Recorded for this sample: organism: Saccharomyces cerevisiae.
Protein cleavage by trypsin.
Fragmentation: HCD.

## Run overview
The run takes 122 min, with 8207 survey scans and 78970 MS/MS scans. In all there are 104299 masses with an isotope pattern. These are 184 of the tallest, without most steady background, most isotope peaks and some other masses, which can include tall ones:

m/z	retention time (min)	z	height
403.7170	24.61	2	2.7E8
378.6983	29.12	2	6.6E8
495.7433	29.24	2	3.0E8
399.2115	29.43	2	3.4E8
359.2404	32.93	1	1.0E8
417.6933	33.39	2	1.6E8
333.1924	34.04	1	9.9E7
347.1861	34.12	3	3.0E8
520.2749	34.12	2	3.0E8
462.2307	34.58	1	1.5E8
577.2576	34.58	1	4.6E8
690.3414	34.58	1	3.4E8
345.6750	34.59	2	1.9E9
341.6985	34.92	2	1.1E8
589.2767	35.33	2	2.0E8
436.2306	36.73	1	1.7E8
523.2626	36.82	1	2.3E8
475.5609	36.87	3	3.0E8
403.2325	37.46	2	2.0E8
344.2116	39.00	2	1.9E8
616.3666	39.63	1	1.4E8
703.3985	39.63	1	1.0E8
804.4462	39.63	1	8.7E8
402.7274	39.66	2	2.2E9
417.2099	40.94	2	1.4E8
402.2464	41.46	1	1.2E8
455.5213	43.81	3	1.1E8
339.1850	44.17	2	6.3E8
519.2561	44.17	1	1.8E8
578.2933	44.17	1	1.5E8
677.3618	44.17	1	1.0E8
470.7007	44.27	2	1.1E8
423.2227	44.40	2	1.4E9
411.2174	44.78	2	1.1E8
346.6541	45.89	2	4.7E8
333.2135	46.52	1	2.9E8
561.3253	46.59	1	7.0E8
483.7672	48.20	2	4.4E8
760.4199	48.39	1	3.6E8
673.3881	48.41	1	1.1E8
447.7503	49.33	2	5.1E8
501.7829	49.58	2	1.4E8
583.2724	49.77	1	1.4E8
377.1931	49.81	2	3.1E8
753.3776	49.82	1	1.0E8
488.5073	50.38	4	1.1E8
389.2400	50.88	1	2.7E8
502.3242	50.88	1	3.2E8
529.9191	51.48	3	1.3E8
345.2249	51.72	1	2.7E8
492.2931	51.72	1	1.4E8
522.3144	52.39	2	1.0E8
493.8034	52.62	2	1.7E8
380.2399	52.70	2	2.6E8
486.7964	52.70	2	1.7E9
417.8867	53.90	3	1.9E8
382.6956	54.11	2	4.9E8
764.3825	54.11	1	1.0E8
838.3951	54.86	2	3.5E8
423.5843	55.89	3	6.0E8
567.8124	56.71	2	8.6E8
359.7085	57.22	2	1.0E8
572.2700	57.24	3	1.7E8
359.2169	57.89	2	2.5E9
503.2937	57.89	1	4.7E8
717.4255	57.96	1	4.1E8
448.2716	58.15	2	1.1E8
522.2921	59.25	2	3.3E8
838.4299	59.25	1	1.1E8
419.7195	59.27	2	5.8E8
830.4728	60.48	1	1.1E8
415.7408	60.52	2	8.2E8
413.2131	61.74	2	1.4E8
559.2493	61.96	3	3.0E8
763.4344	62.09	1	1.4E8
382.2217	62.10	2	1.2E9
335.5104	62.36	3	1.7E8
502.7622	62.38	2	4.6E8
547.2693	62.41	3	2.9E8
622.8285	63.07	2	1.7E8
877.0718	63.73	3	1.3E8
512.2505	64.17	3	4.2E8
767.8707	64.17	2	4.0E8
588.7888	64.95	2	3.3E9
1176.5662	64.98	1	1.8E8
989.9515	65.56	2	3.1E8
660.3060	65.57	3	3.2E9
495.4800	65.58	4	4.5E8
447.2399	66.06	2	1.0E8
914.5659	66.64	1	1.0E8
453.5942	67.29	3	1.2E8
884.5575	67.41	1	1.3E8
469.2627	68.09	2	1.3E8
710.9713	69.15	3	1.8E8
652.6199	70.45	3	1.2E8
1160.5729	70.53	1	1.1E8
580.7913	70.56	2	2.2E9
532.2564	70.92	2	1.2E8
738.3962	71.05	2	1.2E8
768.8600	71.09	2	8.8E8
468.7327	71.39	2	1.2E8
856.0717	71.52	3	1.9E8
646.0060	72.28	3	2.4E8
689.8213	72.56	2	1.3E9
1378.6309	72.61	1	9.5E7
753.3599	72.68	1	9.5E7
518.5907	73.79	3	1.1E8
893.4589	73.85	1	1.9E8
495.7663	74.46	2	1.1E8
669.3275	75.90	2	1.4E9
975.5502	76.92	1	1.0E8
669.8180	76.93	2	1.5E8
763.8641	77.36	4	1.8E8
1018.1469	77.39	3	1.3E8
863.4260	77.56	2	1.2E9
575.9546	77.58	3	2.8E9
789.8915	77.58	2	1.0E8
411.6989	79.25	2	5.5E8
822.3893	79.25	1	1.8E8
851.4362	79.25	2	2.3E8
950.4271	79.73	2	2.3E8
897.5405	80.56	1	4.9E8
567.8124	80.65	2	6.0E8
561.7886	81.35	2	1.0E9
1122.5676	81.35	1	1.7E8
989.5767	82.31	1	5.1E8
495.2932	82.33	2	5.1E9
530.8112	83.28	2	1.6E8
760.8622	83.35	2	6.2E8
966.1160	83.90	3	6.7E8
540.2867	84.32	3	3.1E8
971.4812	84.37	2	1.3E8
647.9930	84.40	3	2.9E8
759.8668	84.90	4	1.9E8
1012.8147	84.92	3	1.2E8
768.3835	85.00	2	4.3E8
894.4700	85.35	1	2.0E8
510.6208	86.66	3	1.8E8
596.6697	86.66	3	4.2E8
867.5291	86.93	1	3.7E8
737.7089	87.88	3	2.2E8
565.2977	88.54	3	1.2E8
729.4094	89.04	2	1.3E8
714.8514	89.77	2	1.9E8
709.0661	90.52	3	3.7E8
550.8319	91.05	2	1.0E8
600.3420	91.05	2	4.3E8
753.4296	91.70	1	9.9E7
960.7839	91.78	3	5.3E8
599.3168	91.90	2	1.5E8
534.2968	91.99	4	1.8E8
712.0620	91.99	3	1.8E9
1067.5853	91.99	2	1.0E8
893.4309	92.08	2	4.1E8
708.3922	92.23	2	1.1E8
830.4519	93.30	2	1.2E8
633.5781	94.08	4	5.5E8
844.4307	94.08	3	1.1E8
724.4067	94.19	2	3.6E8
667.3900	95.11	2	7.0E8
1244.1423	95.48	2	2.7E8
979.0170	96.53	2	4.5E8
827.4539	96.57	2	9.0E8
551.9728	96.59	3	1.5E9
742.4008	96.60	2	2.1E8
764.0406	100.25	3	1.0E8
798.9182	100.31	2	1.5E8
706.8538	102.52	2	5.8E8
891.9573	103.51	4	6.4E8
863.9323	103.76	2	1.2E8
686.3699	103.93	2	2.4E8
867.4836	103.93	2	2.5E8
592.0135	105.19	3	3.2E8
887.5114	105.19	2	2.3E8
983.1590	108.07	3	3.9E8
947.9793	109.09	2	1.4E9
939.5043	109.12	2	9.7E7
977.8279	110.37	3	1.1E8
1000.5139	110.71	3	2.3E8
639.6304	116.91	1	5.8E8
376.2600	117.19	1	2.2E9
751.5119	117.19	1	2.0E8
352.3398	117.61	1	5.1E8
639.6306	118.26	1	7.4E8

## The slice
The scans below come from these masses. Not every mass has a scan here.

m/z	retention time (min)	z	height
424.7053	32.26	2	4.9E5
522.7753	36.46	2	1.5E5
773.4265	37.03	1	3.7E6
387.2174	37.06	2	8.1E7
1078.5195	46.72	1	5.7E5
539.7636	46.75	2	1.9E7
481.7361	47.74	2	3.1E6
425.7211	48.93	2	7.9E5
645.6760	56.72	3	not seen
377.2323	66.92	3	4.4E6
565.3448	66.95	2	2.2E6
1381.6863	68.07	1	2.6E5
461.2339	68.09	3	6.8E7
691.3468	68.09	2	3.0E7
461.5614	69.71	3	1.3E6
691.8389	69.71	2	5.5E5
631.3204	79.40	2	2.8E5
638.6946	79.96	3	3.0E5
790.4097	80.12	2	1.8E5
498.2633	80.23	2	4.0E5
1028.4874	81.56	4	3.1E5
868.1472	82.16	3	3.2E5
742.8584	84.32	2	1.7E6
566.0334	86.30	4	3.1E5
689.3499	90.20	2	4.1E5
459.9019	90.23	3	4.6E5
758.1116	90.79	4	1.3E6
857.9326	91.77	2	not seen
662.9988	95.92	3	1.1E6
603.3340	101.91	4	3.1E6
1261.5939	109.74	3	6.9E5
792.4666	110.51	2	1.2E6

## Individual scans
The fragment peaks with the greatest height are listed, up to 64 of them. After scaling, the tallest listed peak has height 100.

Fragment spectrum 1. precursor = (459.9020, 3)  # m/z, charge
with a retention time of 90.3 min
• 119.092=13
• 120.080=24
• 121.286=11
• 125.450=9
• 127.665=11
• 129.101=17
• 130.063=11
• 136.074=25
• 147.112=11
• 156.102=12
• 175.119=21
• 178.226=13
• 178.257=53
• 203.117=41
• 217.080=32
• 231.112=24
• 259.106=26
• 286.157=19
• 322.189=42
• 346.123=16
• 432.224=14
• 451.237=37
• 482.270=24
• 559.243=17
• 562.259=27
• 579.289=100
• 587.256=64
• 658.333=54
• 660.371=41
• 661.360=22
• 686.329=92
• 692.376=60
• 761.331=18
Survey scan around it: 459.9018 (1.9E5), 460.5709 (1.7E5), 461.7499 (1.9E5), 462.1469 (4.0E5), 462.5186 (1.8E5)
Fragment assignments:
175.119	y1
322.189	y2
451.237	y3
579.289	y4
692.376	y5
286.157	b2
587.256	b4
686.329	b5
562.259	y4-NH3
658.333	a5
120.080	Imm-F
Candidate: ERDWVLQEFR
Confidence in the match: 0.99

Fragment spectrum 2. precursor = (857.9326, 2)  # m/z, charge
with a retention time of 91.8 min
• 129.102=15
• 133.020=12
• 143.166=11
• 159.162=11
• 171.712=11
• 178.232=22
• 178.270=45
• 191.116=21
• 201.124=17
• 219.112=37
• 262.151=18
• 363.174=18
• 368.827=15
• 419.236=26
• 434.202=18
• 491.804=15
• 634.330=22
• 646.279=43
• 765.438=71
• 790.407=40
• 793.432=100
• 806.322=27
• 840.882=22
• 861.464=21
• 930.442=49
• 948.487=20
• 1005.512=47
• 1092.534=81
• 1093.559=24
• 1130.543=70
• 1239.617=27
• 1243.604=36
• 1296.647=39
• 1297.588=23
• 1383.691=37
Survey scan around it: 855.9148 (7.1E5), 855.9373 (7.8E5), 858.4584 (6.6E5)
Fragment assignments:
634.330	y5
861.464	y8
948.487	y9
1005.512	y10
1092.534	y11
1239.617	y12
1296.647	y13
1383.691	y14
219.112	b2
419.236	b4
191.116	a2
Candidate: AFISGFSGSAGVAC[+71.0371]ITR
Confidence in the match: 0.90

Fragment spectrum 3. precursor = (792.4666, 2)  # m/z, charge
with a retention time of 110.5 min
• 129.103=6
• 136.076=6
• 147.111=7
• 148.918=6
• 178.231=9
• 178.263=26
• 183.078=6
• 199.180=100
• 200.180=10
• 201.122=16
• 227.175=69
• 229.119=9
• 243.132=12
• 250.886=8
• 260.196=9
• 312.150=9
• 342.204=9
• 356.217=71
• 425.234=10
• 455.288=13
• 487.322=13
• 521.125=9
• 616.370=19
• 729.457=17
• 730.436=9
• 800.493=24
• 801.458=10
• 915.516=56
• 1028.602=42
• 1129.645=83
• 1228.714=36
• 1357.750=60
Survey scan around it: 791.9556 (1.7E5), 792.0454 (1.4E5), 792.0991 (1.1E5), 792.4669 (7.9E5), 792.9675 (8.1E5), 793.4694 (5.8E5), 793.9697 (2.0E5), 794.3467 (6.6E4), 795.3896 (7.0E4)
Fragment assignments:
147.111	y1
260.196	y2
487.322	y4
616.370	y5
729.457	y6
800.493	y7
915.516	y8
1028.602	y9
1129.645	y10
1228.714	y11
1357.750	y12
227.175	b2
356.217	b3
455.288	b4
129.103	y1-H2O
199.180	a2
201.122	internal-VT
229.119	internal-EV
243.132	internal-IE
342.204	internal-IEV
Candidate: IIEVTLDALENILK
Confidence in the match: 0.99

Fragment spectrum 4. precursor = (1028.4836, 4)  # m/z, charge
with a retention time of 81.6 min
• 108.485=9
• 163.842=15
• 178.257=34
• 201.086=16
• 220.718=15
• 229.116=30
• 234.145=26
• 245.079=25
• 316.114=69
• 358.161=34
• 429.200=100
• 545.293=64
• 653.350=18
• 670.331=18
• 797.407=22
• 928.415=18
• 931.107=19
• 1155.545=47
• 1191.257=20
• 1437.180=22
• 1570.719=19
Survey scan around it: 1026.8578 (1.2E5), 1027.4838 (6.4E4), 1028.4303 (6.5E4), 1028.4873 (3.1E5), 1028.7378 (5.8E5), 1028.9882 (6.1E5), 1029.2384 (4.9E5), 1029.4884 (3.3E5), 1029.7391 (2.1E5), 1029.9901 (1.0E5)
Fragment assignments:
234.145	y2
545.293	y5
1155.545	y11
229.116	b2
358.161	b3
429.200	b4
201.086	internal-EA
245.079	internal-DE
316.114	internal-DEA
Candidate: IDEALPAESELAPSRN[Deamidated]GSVSEANSDTNSIASTVHDPVDSK
Confidence in the match: 0.40
Alternative assignments: IDEALPAESELAPSRNGSVSEAN[Deamidated]SDTNSIASTVHDPVDSK (confidence 0.10); IDEALPAESELAPSRNGSVSEANSDTN[Deamidated]SIASTVHDPVDSK (confidence 0.10); something unlisted (confidence 0.40)

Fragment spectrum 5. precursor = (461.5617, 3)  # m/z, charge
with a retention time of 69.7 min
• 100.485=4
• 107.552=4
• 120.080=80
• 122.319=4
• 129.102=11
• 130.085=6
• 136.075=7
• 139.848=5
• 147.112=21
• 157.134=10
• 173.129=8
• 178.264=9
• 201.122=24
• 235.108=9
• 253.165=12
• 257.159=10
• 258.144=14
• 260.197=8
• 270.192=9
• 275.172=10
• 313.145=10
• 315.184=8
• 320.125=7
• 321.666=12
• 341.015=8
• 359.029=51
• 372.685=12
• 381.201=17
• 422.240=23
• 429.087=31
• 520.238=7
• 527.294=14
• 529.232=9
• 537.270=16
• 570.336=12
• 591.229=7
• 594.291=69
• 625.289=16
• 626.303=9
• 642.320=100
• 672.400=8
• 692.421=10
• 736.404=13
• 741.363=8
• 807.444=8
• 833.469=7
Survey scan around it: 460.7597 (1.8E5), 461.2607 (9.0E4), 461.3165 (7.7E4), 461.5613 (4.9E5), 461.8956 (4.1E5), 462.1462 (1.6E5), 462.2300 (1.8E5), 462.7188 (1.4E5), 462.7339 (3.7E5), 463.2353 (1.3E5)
Fragment assignments:
147.112	y1
275.172	y2
422.240	y3
537.270	y4
594.291	y5
741.363	y6
270.192	b2
527.294	b4
642.320	b5
321.666	b5^2+
129.102	y1-H2O
130.085	y1-NH3
257.159	y2-H2O
258.144	y2-NH3
520.238	y4-NH3
626.303	y10-H2O^2+
253.165	b2-NH3
625.289	b5-NH3
313.145	b5-NH3^2+
320.125	internal-DFG
120.080	Imm-F
Candidate: IREQDFGN[Deamidated]FQK
Confidence in the match: 0.99

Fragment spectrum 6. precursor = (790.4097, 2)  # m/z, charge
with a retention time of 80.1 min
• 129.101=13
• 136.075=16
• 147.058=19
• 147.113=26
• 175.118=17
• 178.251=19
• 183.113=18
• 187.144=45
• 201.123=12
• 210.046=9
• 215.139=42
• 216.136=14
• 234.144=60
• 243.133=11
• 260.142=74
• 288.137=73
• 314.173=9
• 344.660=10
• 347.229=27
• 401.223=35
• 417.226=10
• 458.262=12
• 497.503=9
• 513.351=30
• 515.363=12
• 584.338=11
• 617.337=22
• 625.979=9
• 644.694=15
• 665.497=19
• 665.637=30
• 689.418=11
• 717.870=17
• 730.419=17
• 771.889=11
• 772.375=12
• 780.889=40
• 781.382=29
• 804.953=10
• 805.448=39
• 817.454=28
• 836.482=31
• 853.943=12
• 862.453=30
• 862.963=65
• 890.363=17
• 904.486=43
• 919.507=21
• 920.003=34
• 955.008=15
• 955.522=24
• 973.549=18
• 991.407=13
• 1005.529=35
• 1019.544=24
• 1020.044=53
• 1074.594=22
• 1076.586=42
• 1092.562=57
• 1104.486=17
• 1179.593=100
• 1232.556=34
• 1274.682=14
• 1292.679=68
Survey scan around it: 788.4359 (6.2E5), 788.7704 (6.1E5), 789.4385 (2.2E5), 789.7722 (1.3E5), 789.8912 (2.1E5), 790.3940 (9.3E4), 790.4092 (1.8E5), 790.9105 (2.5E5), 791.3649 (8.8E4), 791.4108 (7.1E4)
Fragment assignments:
175.118	y1
417.226	y3
617.337	y5
730.419	y6
817.454	y7
904.486	y8
1005.529	y9
1092.562	y10
1179.593	y11
1292.679	y12
288.137	b2
401.223	b3
1274.682	y12-H2O
147.058	a1
260.142	a2
Candidate: C[+71.0371]LLSSTSSLSINQR
Confidence in the match: 0.90

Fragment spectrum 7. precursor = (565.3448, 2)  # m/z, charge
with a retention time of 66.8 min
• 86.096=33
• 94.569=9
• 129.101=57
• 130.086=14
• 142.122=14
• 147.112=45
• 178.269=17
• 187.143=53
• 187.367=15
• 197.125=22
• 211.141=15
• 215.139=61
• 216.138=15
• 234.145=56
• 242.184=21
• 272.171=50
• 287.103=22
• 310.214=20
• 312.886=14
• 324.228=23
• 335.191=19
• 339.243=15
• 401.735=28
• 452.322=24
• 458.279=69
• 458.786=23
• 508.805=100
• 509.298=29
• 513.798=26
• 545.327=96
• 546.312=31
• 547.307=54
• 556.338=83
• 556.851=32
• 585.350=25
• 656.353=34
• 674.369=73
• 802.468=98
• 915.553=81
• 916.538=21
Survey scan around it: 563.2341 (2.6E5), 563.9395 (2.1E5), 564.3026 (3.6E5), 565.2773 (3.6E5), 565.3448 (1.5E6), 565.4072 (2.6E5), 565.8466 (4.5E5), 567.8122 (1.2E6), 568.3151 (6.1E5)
Fragment assignments:
147.112	y1
234.145	y2
335.191	y3
545.327	y5
674.369	y6
802.468	y7
401.735	y7^2+
915.553	y8
458.279	y8^2+
508.805	y9^2+
215.139	b2
585.350	b5
129.101	y1-H2O
130.086	y1-NH3
216.138	y2-H2O
656.353	y6-H2O
197.125	b2-H2O
310.214	b3-H2O
187.143	a2
556.338	prec-H2O^2+
242.184	internal-LK
86.096	Imm-L/I
Candidate: LTLKEPLTSK
Confidence in the match: 0.99

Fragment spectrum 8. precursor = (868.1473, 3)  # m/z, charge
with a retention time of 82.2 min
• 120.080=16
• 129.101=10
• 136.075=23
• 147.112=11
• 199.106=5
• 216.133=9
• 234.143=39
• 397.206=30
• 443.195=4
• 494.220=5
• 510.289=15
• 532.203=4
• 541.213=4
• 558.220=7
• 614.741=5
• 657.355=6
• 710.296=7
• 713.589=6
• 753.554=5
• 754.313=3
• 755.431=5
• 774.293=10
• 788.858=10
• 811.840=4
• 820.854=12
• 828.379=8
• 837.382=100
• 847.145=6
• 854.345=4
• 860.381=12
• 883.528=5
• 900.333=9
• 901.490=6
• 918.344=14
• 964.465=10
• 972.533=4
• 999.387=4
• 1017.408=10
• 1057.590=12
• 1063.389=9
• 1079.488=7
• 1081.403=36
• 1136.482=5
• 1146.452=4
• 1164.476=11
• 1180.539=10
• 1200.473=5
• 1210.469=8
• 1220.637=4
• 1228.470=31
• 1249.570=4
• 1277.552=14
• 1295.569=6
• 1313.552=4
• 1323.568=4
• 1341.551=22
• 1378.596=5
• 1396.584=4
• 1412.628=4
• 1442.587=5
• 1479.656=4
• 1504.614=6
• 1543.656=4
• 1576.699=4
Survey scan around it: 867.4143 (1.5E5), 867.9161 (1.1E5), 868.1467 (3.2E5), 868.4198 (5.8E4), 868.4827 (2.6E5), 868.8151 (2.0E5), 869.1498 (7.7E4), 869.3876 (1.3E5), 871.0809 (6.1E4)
Fragment assignments:
147.112	y1
901.490	y9
972.533	y10
1220.637	y12
755.431	b7
883.528	b8
129.101	y1-H2O
120.080	b2-NH3^2+
Candidate: RVETGVIKPGM[Oxidation]VVTFAPAGVTTEVK
Confidence in the match: 0.65
Alternative assignments: something unlisted (confidence 0.35)

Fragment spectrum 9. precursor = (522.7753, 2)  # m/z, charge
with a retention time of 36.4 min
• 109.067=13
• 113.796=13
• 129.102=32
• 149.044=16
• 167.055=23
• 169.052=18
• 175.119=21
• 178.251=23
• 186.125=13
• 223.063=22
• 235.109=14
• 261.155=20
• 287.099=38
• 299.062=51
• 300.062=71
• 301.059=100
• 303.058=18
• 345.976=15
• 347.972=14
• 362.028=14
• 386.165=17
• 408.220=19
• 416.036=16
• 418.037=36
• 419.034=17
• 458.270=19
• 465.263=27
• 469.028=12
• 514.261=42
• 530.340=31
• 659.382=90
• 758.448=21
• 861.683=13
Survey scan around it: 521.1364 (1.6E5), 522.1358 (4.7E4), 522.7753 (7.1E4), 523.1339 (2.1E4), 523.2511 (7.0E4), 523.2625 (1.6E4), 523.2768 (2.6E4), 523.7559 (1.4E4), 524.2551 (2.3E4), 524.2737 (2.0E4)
Fragment assignments:
175.119	y1
530.340	y4
659.382	y5
758.448	y6
465.263	y8^2+
287.099	b3
386.165	b4
514.261	prec-NH3^2+
Candidate: DGNVEVQKR
Confidence in the match: 0.99

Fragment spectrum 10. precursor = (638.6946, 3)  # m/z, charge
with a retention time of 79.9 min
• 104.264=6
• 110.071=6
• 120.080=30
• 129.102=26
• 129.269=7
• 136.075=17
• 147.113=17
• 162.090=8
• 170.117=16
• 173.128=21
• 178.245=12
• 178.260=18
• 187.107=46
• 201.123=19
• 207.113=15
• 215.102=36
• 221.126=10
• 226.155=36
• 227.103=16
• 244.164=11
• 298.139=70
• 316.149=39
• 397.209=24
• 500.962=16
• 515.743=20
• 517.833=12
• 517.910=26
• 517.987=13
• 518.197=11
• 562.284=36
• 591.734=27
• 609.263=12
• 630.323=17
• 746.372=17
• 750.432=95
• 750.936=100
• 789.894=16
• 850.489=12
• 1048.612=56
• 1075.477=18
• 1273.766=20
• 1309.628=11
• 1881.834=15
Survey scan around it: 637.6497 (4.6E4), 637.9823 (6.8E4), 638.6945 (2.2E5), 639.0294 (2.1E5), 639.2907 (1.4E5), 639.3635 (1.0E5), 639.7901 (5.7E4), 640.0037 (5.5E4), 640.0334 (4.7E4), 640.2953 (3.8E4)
Fragment assignments:
147.113	y1
1048.612	y9
1273.766	y11
750.432	y13^2+
850.489	y15^2+
215.102	b2
316.149	b3
129.102	y1-H2O
298.139	b3-H2O
397.209	b4-H2O
187.107	a2
110.071	Imm-H
750.936	y13^2+ 13C
Candidate: DVTVPEPKPNEILVHVK
Confidence in the match: 0.90

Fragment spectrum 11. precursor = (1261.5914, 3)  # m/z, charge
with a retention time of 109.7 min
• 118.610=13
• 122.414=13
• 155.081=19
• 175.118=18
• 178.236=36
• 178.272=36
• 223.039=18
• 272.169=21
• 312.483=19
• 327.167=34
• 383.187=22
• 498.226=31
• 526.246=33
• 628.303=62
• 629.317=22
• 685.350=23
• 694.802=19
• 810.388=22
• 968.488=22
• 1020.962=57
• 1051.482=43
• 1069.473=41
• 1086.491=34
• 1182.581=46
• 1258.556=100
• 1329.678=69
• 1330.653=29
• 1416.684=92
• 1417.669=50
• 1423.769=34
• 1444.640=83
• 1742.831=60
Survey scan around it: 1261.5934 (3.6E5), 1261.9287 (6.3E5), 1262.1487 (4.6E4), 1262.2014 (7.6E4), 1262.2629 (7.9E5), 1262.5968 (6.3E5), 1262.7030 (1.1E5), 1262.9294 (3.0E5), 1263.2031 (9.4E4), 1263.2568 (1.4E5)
Fragment assignments:
175.118	y1
810.388	y6
1086.491	y8
1258.556	y10
1444.640	y11
1020.962	y17^2+
628.303	b5
1182.581	b10
1329.678	b11
1416.684	b12
1742.831	b16
1069.473	y8-NH3
383.187	b7-NH3^2+
1051.482	b9-H2O
526.246	b9-H2O^2+
155.081	internal-GP
327.167	internal-PSAA
Candidate: RVQEDGPWTLFSPSAAPGLDDVWGDEFEELYTR
Confidence in the match: 0.90

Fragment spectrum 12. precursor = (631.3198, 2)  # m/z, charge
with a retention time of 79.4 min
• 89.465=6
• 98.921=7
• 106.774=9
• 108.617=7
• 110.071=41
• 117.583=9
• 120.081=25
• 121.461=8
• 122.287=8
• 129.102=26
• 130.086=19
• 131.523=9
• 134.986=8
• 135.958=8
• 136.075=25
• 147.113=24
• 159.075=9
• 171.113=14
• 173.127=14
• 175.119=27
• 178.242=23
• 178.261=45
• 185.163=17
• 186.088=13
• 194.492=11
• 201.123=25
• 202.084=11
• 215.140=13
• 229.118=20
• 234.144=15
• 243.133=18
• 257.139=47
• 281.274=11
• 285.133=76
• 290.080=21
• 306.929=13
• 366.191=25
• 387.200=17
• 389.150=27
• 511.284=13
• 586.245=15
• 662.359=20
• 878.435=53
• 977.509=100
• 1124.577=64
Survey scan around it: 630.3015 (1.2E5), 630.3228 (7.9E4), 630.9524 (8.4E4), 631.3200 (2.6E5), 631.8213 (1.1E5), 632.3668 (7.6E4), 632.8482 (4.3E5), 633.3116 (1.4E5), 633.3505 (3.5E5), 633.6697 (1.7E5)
Fragment assignments:
175.119	y1
662.359	y5
878.435	y7
977.509	y8
1124.577	y9
285.133	b2
387.200	y6-H2O^2+
366.191	b3-H2O
257.139	a2
173.127	internal-SL-CO
201.123	internal-SL
110.071	Imm-H
120.081	Imm-F
Candidate: HFVSETWSLR
Confidence in the match: 0.99

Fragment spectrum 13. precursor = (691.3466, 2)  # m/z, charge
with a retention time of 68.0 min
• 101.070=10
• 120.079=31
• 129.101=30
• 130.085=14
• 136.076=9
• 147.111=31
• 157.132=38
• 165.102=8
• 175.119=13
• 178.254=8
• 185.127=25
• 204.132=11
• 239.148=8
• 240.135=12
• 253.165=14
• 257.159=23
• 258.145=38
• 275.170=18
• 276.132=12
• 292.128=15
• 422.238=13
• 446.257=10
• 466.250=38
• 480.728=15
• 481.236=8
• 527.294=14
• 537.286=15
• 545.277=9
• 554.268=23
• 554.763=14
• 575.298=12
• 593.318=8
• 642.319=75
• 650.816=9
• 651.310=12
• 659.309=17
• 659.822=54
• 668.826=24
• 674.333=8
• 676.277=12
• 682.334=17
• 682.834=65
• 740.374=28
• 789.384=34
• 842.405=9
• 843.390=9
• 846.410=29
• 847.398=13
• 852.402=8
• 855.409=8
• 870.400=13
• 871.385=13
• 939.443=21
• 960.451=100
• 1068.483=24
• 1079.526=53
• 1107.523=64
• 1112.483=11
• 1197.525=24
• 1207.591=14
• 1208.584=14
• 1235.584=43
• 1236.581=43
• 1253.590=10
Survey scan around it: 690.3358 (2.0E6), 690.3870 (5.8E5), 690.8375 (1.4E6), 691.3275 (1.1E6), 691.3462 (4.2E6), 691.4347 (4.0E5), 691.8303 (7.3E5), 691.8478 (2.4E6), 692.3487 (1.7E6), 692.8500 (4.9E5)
Relative to scan 5, the neutral mass is about 0.98 Da lighter. Recurring here: that scan's b4, b5, y1, y2 and y3. Shifted by that mass: scan 5's y6 to 740.374.
Fragment assignments:
147.111	y1
275.170	y2
422.238	y3
740.374	y6
855.409	y7
1112.483	y9
527.294	b4
642.319	b5
789.384	b6
846.410	b7
960.451	b8
480.728	b8^2+
1107.523	b9
554.268	b9^2+
1235.584	b10
129.101	y1-H2O
130.085	y1-NH3
257.159	y2-H2O
258.145	y2-NH3
253.165	b2-NH3
1079.526	a9
1207.591	a10
682.334	prec-H2O^2+
682.834	prec-NH3^2+
276.132	internal-FQ
101.070	Imm-Q
120.079	Imm-F
1236.581	b10 13C
Candidate: IREQDFGNFQK
Confidence in the match: 0.99
Another precursor seems to contribute: ALEESNYELEGK, 2+, precursor 691.33. Ions: b2 185.127, y2 204.132, y4 446.257, y5 575.298, y8 939.443, y9 1068.483, y10 1197.525

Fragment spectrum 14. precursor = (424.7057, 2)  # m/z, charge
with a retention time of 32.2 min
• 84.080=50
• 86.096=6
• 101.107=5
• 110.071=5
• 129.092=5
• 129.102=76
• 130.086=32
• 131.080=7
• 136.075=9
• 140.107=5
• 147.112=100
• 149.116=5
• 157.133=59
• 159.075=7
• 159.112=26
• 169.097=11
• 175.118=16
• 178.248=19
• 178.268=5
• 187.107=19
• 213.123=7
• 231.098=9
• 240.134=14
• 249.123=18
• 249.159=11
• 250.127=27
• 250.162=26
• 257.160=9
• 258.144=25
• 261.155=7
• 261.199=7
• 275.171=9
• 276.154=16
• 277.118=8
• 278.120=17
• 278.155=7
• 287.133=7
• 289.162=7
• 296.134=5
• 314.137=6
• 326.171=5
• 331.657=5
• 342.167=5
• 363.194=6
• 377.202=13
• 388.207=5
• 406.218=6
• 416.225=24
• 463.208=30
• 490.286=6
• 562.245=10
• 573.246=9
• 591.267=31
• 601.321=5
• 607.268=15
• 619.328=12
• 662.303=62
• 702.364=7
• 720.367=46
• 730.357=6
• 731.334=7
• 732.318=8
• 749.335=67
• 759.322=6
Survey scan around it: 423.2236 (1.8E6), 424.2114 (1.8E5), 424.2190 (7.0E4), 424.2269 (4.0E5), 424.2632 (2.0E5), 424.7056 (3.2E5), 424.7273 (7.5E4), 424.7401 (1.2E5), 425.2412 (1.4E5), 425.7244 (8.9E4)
Fragment assignments:
175.118	y1
289.162	y2
463.208	y3
591.267	y4
296.134	y4^2+
662.303	y5
331.657	y5^2+
749.335	y6
187.107	b2
258.144	b3
169.097	b2-H2O
240.134	b3-H2O
159.112	a2
287.133	internal-SAQ
Candidate: VSAQC[+71.0371]NR
Confidence in the match: 0.90

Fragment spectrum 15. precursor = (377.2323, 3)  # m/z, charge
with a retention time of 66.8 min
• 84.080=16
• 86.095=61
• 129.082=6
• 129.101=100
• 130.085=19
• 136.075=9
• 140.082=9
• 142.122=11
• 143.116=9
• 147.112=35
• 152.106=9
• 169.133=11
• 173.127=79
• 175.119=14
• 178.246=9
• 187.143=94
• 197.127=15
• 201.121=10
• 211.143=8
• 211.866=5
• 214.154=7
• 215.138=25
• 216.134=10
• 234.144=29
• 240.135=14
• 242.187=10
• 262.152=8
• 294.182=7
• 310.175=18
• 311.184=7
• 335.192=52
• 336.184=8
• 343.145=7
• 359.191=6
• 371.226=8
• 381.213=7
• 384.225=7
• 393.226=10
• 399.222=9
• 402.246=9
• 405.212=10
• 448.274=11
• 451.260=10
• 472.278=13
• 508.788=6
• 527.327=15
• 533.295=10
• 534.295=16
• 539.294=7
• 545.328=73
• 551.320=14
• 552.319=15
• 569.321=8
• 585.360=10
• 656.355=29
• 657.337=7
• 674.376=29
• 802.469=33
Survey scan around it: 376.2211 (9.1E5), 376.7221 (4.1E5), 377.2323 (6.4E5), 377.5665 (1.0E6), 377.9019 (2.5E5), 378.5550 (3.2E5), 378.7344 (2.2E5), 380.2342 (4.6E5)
Same neutral mass as scan 7, at another charge and at about the same time. Shared peaks include that scan's b2, b5, y1, y2, y3, y5, y6 and y7.
Fragment assignments:
147.112	y1
234.144	y2
335.192	y3
448.274	y4
545.328	y5
674.376	y6
802.469	y7
215.138	b2
585.360	b5
129.101	y1-H2O
130.085	y1-NH3
216.134	y2-H2O
656.355	y6-H2O
657.337	y6-NH3
393.226	y7-NH3^2+
197.127	b2-H2O
187.143	a2
371.226	prec-H2O^3+
211.143	internal-PL
242.187	internal-LK
399.222	internal-PLTS
472.278	internal-TLKE
84.080	Imm-K-NH3
86.095	Imm-L/I
Candidate: LTLKEPLTSK
Confidence in the match: 0.99

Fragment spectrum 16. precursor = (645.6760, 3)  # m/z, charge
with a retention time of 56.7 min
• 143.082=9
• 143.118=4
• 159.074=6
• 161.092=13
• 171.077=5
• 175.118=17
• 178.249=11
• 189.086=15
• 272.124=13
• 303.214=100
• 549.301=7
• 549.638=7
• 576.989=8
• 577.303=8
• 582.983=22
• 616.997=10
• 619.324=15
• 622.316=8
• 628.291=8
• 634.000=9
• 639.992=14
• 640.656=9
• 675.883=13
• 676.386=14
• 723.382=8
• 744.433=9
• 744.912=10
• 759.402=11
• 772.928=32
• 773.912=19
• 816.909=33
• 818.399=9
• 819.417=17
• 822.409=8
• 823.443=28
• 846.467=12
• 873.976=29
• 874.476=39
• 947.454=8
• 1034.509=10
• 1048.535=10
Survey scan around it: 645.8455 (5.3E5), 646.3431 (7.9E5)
Fragment assignments:
175.118	y1
303.214	y2
819.417	y7
675.883	y11^2+
772.928	y13^2+
823.443	y14^2+
549.301	y14^3+
873.976	y15^2+
582.983	y15^3+
189.086	b2
759.402	b14^2+
816.909	b15^2+
171.077	b2-H2O
272.124	b3-H2O
161.092	a2
639.992	prec-NH3^3+
549.638	y14^3+ 13C
676.386	y11^2+ 13C
874.476	y15^2+ 13C
Candidate: STTTGHLIYK[+14.0157]C[+71.0371]GGIDKR
Confidence in the match: 0.35
Alternative assignments: something unlisted (confidence 0.65)

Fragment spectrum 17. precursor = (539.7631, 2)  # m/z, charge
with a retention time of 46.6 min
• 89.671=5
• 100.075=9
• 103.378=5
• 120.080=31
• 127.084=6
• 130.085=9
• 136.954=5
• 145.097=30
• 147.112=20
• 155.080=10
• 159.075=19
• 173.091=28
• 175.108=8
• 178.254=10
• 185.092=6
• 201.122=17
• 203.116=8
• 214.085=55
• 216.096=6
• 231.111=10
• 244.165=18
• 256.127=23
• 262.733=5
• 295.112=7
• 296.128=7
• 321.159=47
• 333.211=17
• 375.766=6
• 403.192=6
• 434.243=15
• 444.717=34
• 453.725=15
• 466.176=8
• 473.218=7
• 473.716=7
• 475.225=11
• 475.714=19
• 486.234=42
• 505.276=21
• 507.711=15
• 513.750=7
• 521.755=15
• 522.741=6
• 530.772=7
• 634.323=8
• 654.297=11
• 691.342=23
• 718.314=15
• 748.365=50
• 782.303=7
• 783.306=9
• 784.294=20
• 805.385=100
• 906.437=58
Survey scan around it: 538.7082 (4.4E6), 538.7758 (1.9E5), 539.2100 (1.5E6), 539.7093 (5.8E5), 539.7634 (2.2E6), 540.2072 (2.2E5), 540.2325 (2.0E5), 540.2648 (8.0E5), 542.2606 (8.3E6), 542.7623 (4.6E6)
Fragment assignments:
147.112	y1
321.159	y2
434.243	y3
505.276	y4
634.323	y5
691.342	y6
748.365	y7
805.385	y8
403.192	y8^2+
906.437	y9
453.725	y9^2+
173.091	b2
130.085	y1-NH3
444.717	y9-H2O^2+
155.080	b2-H2O
256.127	b3-H2O
145.097	a2
159.075	internal-TG
216.096	internal-TGG
Candidate: ATTGGGEALC[+71.0371]K
Confidence in the match: 0.90

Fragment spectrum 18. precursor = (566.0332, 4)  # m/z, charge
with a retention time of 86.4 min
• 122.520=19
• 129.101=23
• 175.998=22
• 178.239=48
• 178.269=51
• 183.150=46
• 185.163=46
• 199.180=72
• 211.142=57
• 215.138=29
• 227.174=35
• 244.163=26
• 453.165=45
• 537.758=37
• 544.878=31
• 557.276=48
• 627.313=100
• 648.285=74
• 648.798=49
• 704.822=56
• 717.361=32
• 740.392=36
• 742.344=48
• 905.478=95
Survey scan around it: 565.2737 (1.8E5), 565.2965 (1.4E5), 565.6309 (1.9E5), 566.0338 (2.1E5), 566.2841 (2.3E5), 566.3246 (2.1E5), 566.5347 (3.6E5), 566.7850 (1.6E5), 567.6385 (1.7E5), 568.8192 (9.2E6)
Fragment assignments:
627.313	y5
740.392	y6
211.142	b2
704.822	b12^2+
129.101	y1-H2O
183.150	a2
Candidate: IPIIENM[Oxidation]AHEDELIDDLHK
Confidence in the match: 0.60
Alternative assignments: something unlisted (confidence 0.40)

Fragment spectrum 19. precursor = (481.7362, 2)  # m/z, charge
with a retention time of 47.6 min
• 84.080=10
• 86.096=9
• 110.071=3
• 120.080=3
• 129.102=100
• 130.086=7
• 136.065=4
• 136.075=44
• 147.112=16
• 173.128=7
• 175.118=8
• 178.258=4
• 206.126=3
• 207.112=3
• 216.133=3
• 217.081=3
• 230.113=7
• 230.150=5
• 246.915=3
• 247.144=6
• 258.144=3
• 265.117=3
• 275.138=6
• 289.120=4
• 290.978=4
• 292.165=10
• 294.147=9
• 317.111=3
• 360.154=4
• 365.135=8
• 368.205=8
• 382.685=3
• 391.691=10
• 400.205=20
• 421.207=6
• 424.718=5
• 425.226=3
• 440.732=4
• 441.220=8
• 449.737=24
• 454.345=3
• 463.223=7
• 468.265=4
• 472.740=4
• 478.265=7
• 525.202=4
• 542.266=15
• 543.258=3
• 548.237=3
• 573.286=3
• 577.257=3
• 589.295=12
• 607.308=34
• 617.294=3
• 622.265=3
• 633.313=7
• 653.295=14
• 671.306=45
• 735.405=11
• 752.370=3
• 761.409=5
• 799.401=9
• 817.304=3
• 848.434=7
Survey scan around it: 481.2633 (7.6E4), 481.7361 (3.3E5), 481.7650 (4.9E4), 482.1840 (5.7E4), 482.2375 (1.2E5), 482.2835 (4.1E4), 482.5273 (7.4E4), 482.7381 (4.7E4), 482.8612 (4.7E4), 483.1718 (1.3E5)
Fragment assignments:
147.112	y1
294.147	y2
441.220	y3
542.266	y4
671.306	y5
799.401	y6
400.205	y6^2+
292.165	b2
421.207	b3
129.102	y1-H2O
130.086	y1-NH3
230.150	y2-CH4SO
478.265	y4-CH4SO
607.308	y5-CH4SO
653.295	y5-H2O
735.405	y6-CH4SO
368.205	y6-CH4SO^2+
391.691	y6-NH3^2+
275.138	b2-NH3
449.737	prec-CH4SO^2+
525.202	internal-ETFM[Oxidation]
84.080	Imm-K-NH3
120.080	Imm-F
136.075	Imm-Y
Candidate: YKETFM[Oxidation]K
Confidence in the match: 0.99

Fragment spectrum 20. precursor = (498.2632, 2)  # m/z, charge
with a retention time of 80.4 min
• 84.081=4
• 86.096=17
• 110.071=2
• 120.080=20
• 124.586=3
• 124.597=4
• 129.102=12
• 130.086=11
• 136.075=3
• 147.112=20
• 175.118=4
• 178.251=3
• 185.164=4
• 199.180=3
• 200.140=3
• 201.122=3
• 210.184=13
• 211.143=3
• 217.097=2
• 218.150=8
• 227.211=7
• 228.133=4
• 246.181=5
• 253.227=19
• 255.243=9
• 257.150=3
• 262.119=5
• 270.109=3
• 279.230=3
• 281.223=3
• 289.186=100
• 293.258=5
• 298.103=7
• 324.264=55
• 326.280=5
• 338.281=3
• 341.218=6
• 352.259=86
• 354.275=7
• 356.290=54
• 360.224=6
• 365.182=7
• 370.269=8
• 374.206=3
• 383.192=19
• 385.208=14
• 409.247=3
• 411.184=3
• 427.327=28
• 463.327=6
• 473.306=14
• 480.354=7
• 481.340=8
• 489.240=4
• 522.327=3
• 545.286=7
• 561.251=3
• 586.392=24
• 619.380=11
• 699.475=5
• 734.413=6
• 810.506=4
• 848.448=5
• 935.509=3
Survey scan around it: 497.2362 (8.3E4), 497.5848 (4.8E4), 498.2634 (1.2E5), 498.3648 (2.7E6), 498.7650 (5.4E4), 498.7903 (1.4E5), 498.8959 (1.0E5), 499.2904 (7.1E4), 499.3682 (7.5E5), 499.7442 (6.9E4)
Fragment assignments:
147.112	y1
246.181	y2
409.247	y3
522.327	y4
619.380	y5
734.413	y6
848.448	y7
262.119	b2
129.102	y1-H2O
130.086	y1-NH3
84.081	Imm-K-NH3
86.096	Imm-L/I
120.080	Imm-F
136.075	Imm-Y
Candidate: FNDPLYVK
Confidence in the match: 0.90

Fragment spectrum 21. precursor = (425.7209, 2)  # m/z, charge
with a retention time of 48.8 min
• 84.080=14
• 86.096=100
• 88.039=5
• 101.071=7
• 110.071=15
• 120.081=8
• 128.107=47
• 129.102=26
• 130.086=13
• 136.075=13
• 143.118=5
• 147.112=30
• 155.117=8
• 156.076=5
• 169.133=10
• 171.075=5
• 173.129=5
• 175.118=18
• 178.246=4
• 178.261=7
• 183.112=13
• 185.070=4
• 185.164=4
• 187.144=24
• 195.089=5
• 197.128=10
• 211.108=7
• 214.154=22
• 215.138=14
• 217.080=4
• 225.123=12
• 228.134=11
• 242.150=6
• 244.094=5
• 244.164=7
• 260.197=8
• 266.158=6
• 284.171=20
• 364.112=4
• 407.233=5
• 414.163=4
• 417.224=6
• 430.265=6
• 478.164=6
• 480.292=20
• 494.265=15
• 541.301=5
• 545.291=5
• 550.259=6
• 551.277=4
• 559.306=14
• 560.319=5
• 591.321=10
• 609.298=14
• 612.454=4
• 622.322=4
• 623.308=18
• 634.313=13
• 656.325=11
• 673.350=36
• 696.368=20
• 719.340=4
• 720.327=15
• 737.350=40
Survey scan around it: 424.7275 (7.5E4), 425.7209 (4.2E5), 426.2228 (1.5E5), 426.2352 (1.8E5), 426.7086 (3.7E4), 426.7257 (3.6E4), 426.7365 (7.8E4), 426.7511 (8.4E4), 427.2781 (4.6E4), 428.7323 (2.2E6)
Fragment assignments:
147.112	y1
260.197	y2
407.233	y3
494.265	y4
623.308	y5
737.350	y6
228.134	b2
129.102	y1-H2O
130.086	y1-NH3
430.265	y4-CH4SO
559.306	y5-CH4SO
673.350	y6-CH4SO
719.340	y6-H2O
720.327	y6-NH3
211.108	b2-NH3
478.164	internal-NESM[Oxidation]
84.080	Imm-K-NH3
86.096	Imm-L/I
Candidate: INESM[Oxidation]IK
Confidence in the match: 0.99

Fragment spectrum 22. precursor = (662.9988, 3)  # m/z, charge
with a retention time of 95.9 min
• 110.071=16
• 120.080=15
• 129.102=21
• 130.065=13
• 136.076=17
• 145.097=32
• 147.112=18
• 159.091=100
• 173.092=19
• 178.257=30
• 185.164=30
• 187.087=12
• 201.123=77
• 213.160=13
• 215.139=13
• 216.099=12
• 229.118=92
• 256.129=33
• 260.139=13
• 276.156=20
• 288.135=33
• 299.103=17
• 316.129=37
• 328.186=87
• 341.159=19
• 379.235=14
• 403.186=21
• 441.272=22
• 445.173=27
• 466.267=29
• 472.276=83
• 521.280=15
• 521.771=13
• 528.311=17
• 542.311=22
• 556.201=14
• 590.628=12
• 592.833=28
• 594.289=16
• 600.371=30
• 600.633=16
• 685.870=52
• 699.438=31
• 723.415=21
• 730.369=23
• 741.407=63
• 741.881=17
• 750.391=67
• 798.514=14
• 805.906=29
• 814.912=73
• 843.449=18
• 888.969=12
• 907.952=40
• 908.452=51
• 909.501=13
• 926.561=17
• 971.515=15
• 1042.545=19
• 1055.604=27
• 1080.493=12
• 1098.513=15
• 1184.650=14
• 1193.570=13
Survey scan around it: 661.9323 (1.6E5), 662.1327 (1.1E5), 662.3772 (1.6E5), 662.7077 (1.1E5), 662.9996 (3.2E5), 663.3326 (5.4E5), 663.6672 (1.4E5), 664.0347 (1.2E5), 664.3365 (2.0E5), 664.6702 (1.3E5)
Fragment assignments:
147.112	y1
276.156	y2
472.276	y4
600.371	y5
699.438	y6
798.514	y7
926.561	y8
1055.604	y9
528.311	y9^2+
1184.650	y10
592.833	y10^2+
685.870	y11^2+
750.391	y12^2+
814.912	y13^2+
907.952	y14^2+
173.092	b2
129.102	y1-H2O
741.881	y12-NH3^2+
805.906	y13-H2O^2+
341.159	b3-H2O
145.097	a2
201.123	internal-VE-CO
229.118	internal-VE
260.139	internal-TW-CO
288.135	internal-TW
316.129	internal-WE
445.173	internal-WEE
159.091	Imm-W
908.452	y14^2+ 13C
Candidate: ATWEEWEEQVVKPVEK
Confidence in the match: 0.99

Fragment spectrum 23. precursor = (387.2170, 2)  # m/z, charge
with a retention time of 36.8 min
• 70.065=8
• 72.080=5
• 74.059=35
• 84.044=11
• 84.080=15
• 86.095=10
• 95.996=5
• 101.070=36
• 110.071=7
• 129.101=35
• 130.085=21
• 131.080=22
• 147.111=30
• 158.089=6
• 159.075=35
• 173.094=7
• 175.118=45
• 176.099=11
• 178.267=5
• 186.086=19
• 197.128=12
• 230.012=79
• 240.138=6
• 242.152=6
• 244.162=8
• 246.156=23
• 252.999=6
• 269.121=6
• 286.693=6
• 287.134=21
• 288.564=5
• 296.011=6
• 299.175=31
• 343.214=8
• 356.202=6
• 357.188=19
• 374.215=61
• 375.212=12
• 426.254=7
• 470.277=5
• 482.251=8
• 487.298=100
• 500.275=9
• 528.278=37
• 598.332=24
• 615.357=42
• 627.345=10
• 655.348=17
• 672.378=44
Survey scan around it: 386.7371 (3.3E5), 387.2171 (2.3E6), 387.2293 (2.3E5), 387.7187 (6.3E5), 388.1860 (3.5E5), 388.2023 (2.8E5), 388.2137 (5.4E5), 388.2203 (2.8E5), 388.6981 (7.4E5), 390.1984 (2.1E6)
Fragment assignments:
175.118	y1
246.156	y2
374.215	y3
487.298	y4
615.357	y5
672.378	y6
159.075	b2
287.134	b3
528.278	b5
356.202	y3-H2O
357.188	y3-NH3
598.332	y5-NH3
655.348	y6-NH3
269.121	b3-H2O
74.059	a1
131.080	a2
186.086	internal-GQ
242.152	internal-QI
84.044	Imm-Q-NH3
86.095	Imm-L/I
101.070	Imm-Q
Candidate: TGQIQAR
Confidence in the match: 0.99

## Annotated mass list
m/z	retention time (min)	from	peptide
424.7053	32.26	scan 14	VSAQC[+71.0371]NR
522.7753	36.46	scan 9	DGNVEVQKR
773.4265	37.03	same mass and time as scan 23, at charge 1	TGQIQAR
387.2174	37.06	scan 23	TGQIQAR
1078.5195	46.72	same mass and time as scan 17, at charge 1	ATTGGGEALC[+71.0371]K
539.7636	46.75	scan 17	ATTGGGEALC[+71.0371]K
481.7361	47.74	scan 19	YKETFM[Oxidation]K
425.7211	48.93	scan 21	INESM[Oxidation]IK
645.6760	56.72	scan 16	STTTGHLIYK[+14.0157]C[+71.0371]GGIDKR (only a guess)
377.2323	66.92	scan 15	LTLKEPLTSK
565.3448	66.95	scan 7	LTLKEPLTSK
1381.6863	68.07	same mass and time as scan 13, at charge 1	IREQDFGNFQK
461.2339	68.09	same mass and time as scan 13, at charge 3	IREQDFGNFQK
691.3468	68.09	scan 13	IREQDFGNFQK
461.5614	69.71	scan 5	IREQDFGN[Deamidated]FQK
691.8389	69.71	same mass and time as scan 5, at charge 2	IREQDFGN[Deamidated]FQK
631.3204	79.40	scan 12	HFVSETWSLR
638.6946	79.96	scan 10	DVTVPEPKPNEILVHVK
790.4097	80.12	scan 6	C[+71.0371]LLSSTSSLSINQR
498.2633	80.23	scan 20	FNDPLYVK
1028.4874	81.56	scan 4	IDEALPAESELAPSRN[Deamidated]GSVSEANSDTNSIASTVHDPVDSK (only a guess)
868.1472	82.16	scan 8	RVETGVIKPGM[Oxidation]VVTFAPAGVTTEVK (uncertain)
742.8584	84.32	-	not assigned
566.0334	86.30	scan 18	IPIIENM[Oxidation]AHEDELIDDLHK (uncertain)
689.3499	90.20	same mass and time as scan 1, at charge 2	ERDWVLQEFR
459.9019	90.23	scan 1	ERDWVLQEFR
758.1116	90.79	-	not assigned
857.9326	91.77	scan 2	AFISGFSGSAGVAC[+71.0371]ITR
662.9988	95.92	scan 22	ATWEEWEEQVVKPVEK
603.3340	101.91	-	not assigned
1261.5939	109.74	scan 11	RVQEDGPWTLFSPSAAPGLDDVWGDEFEELYTR
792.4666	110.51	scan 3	IIEVTLDALENILK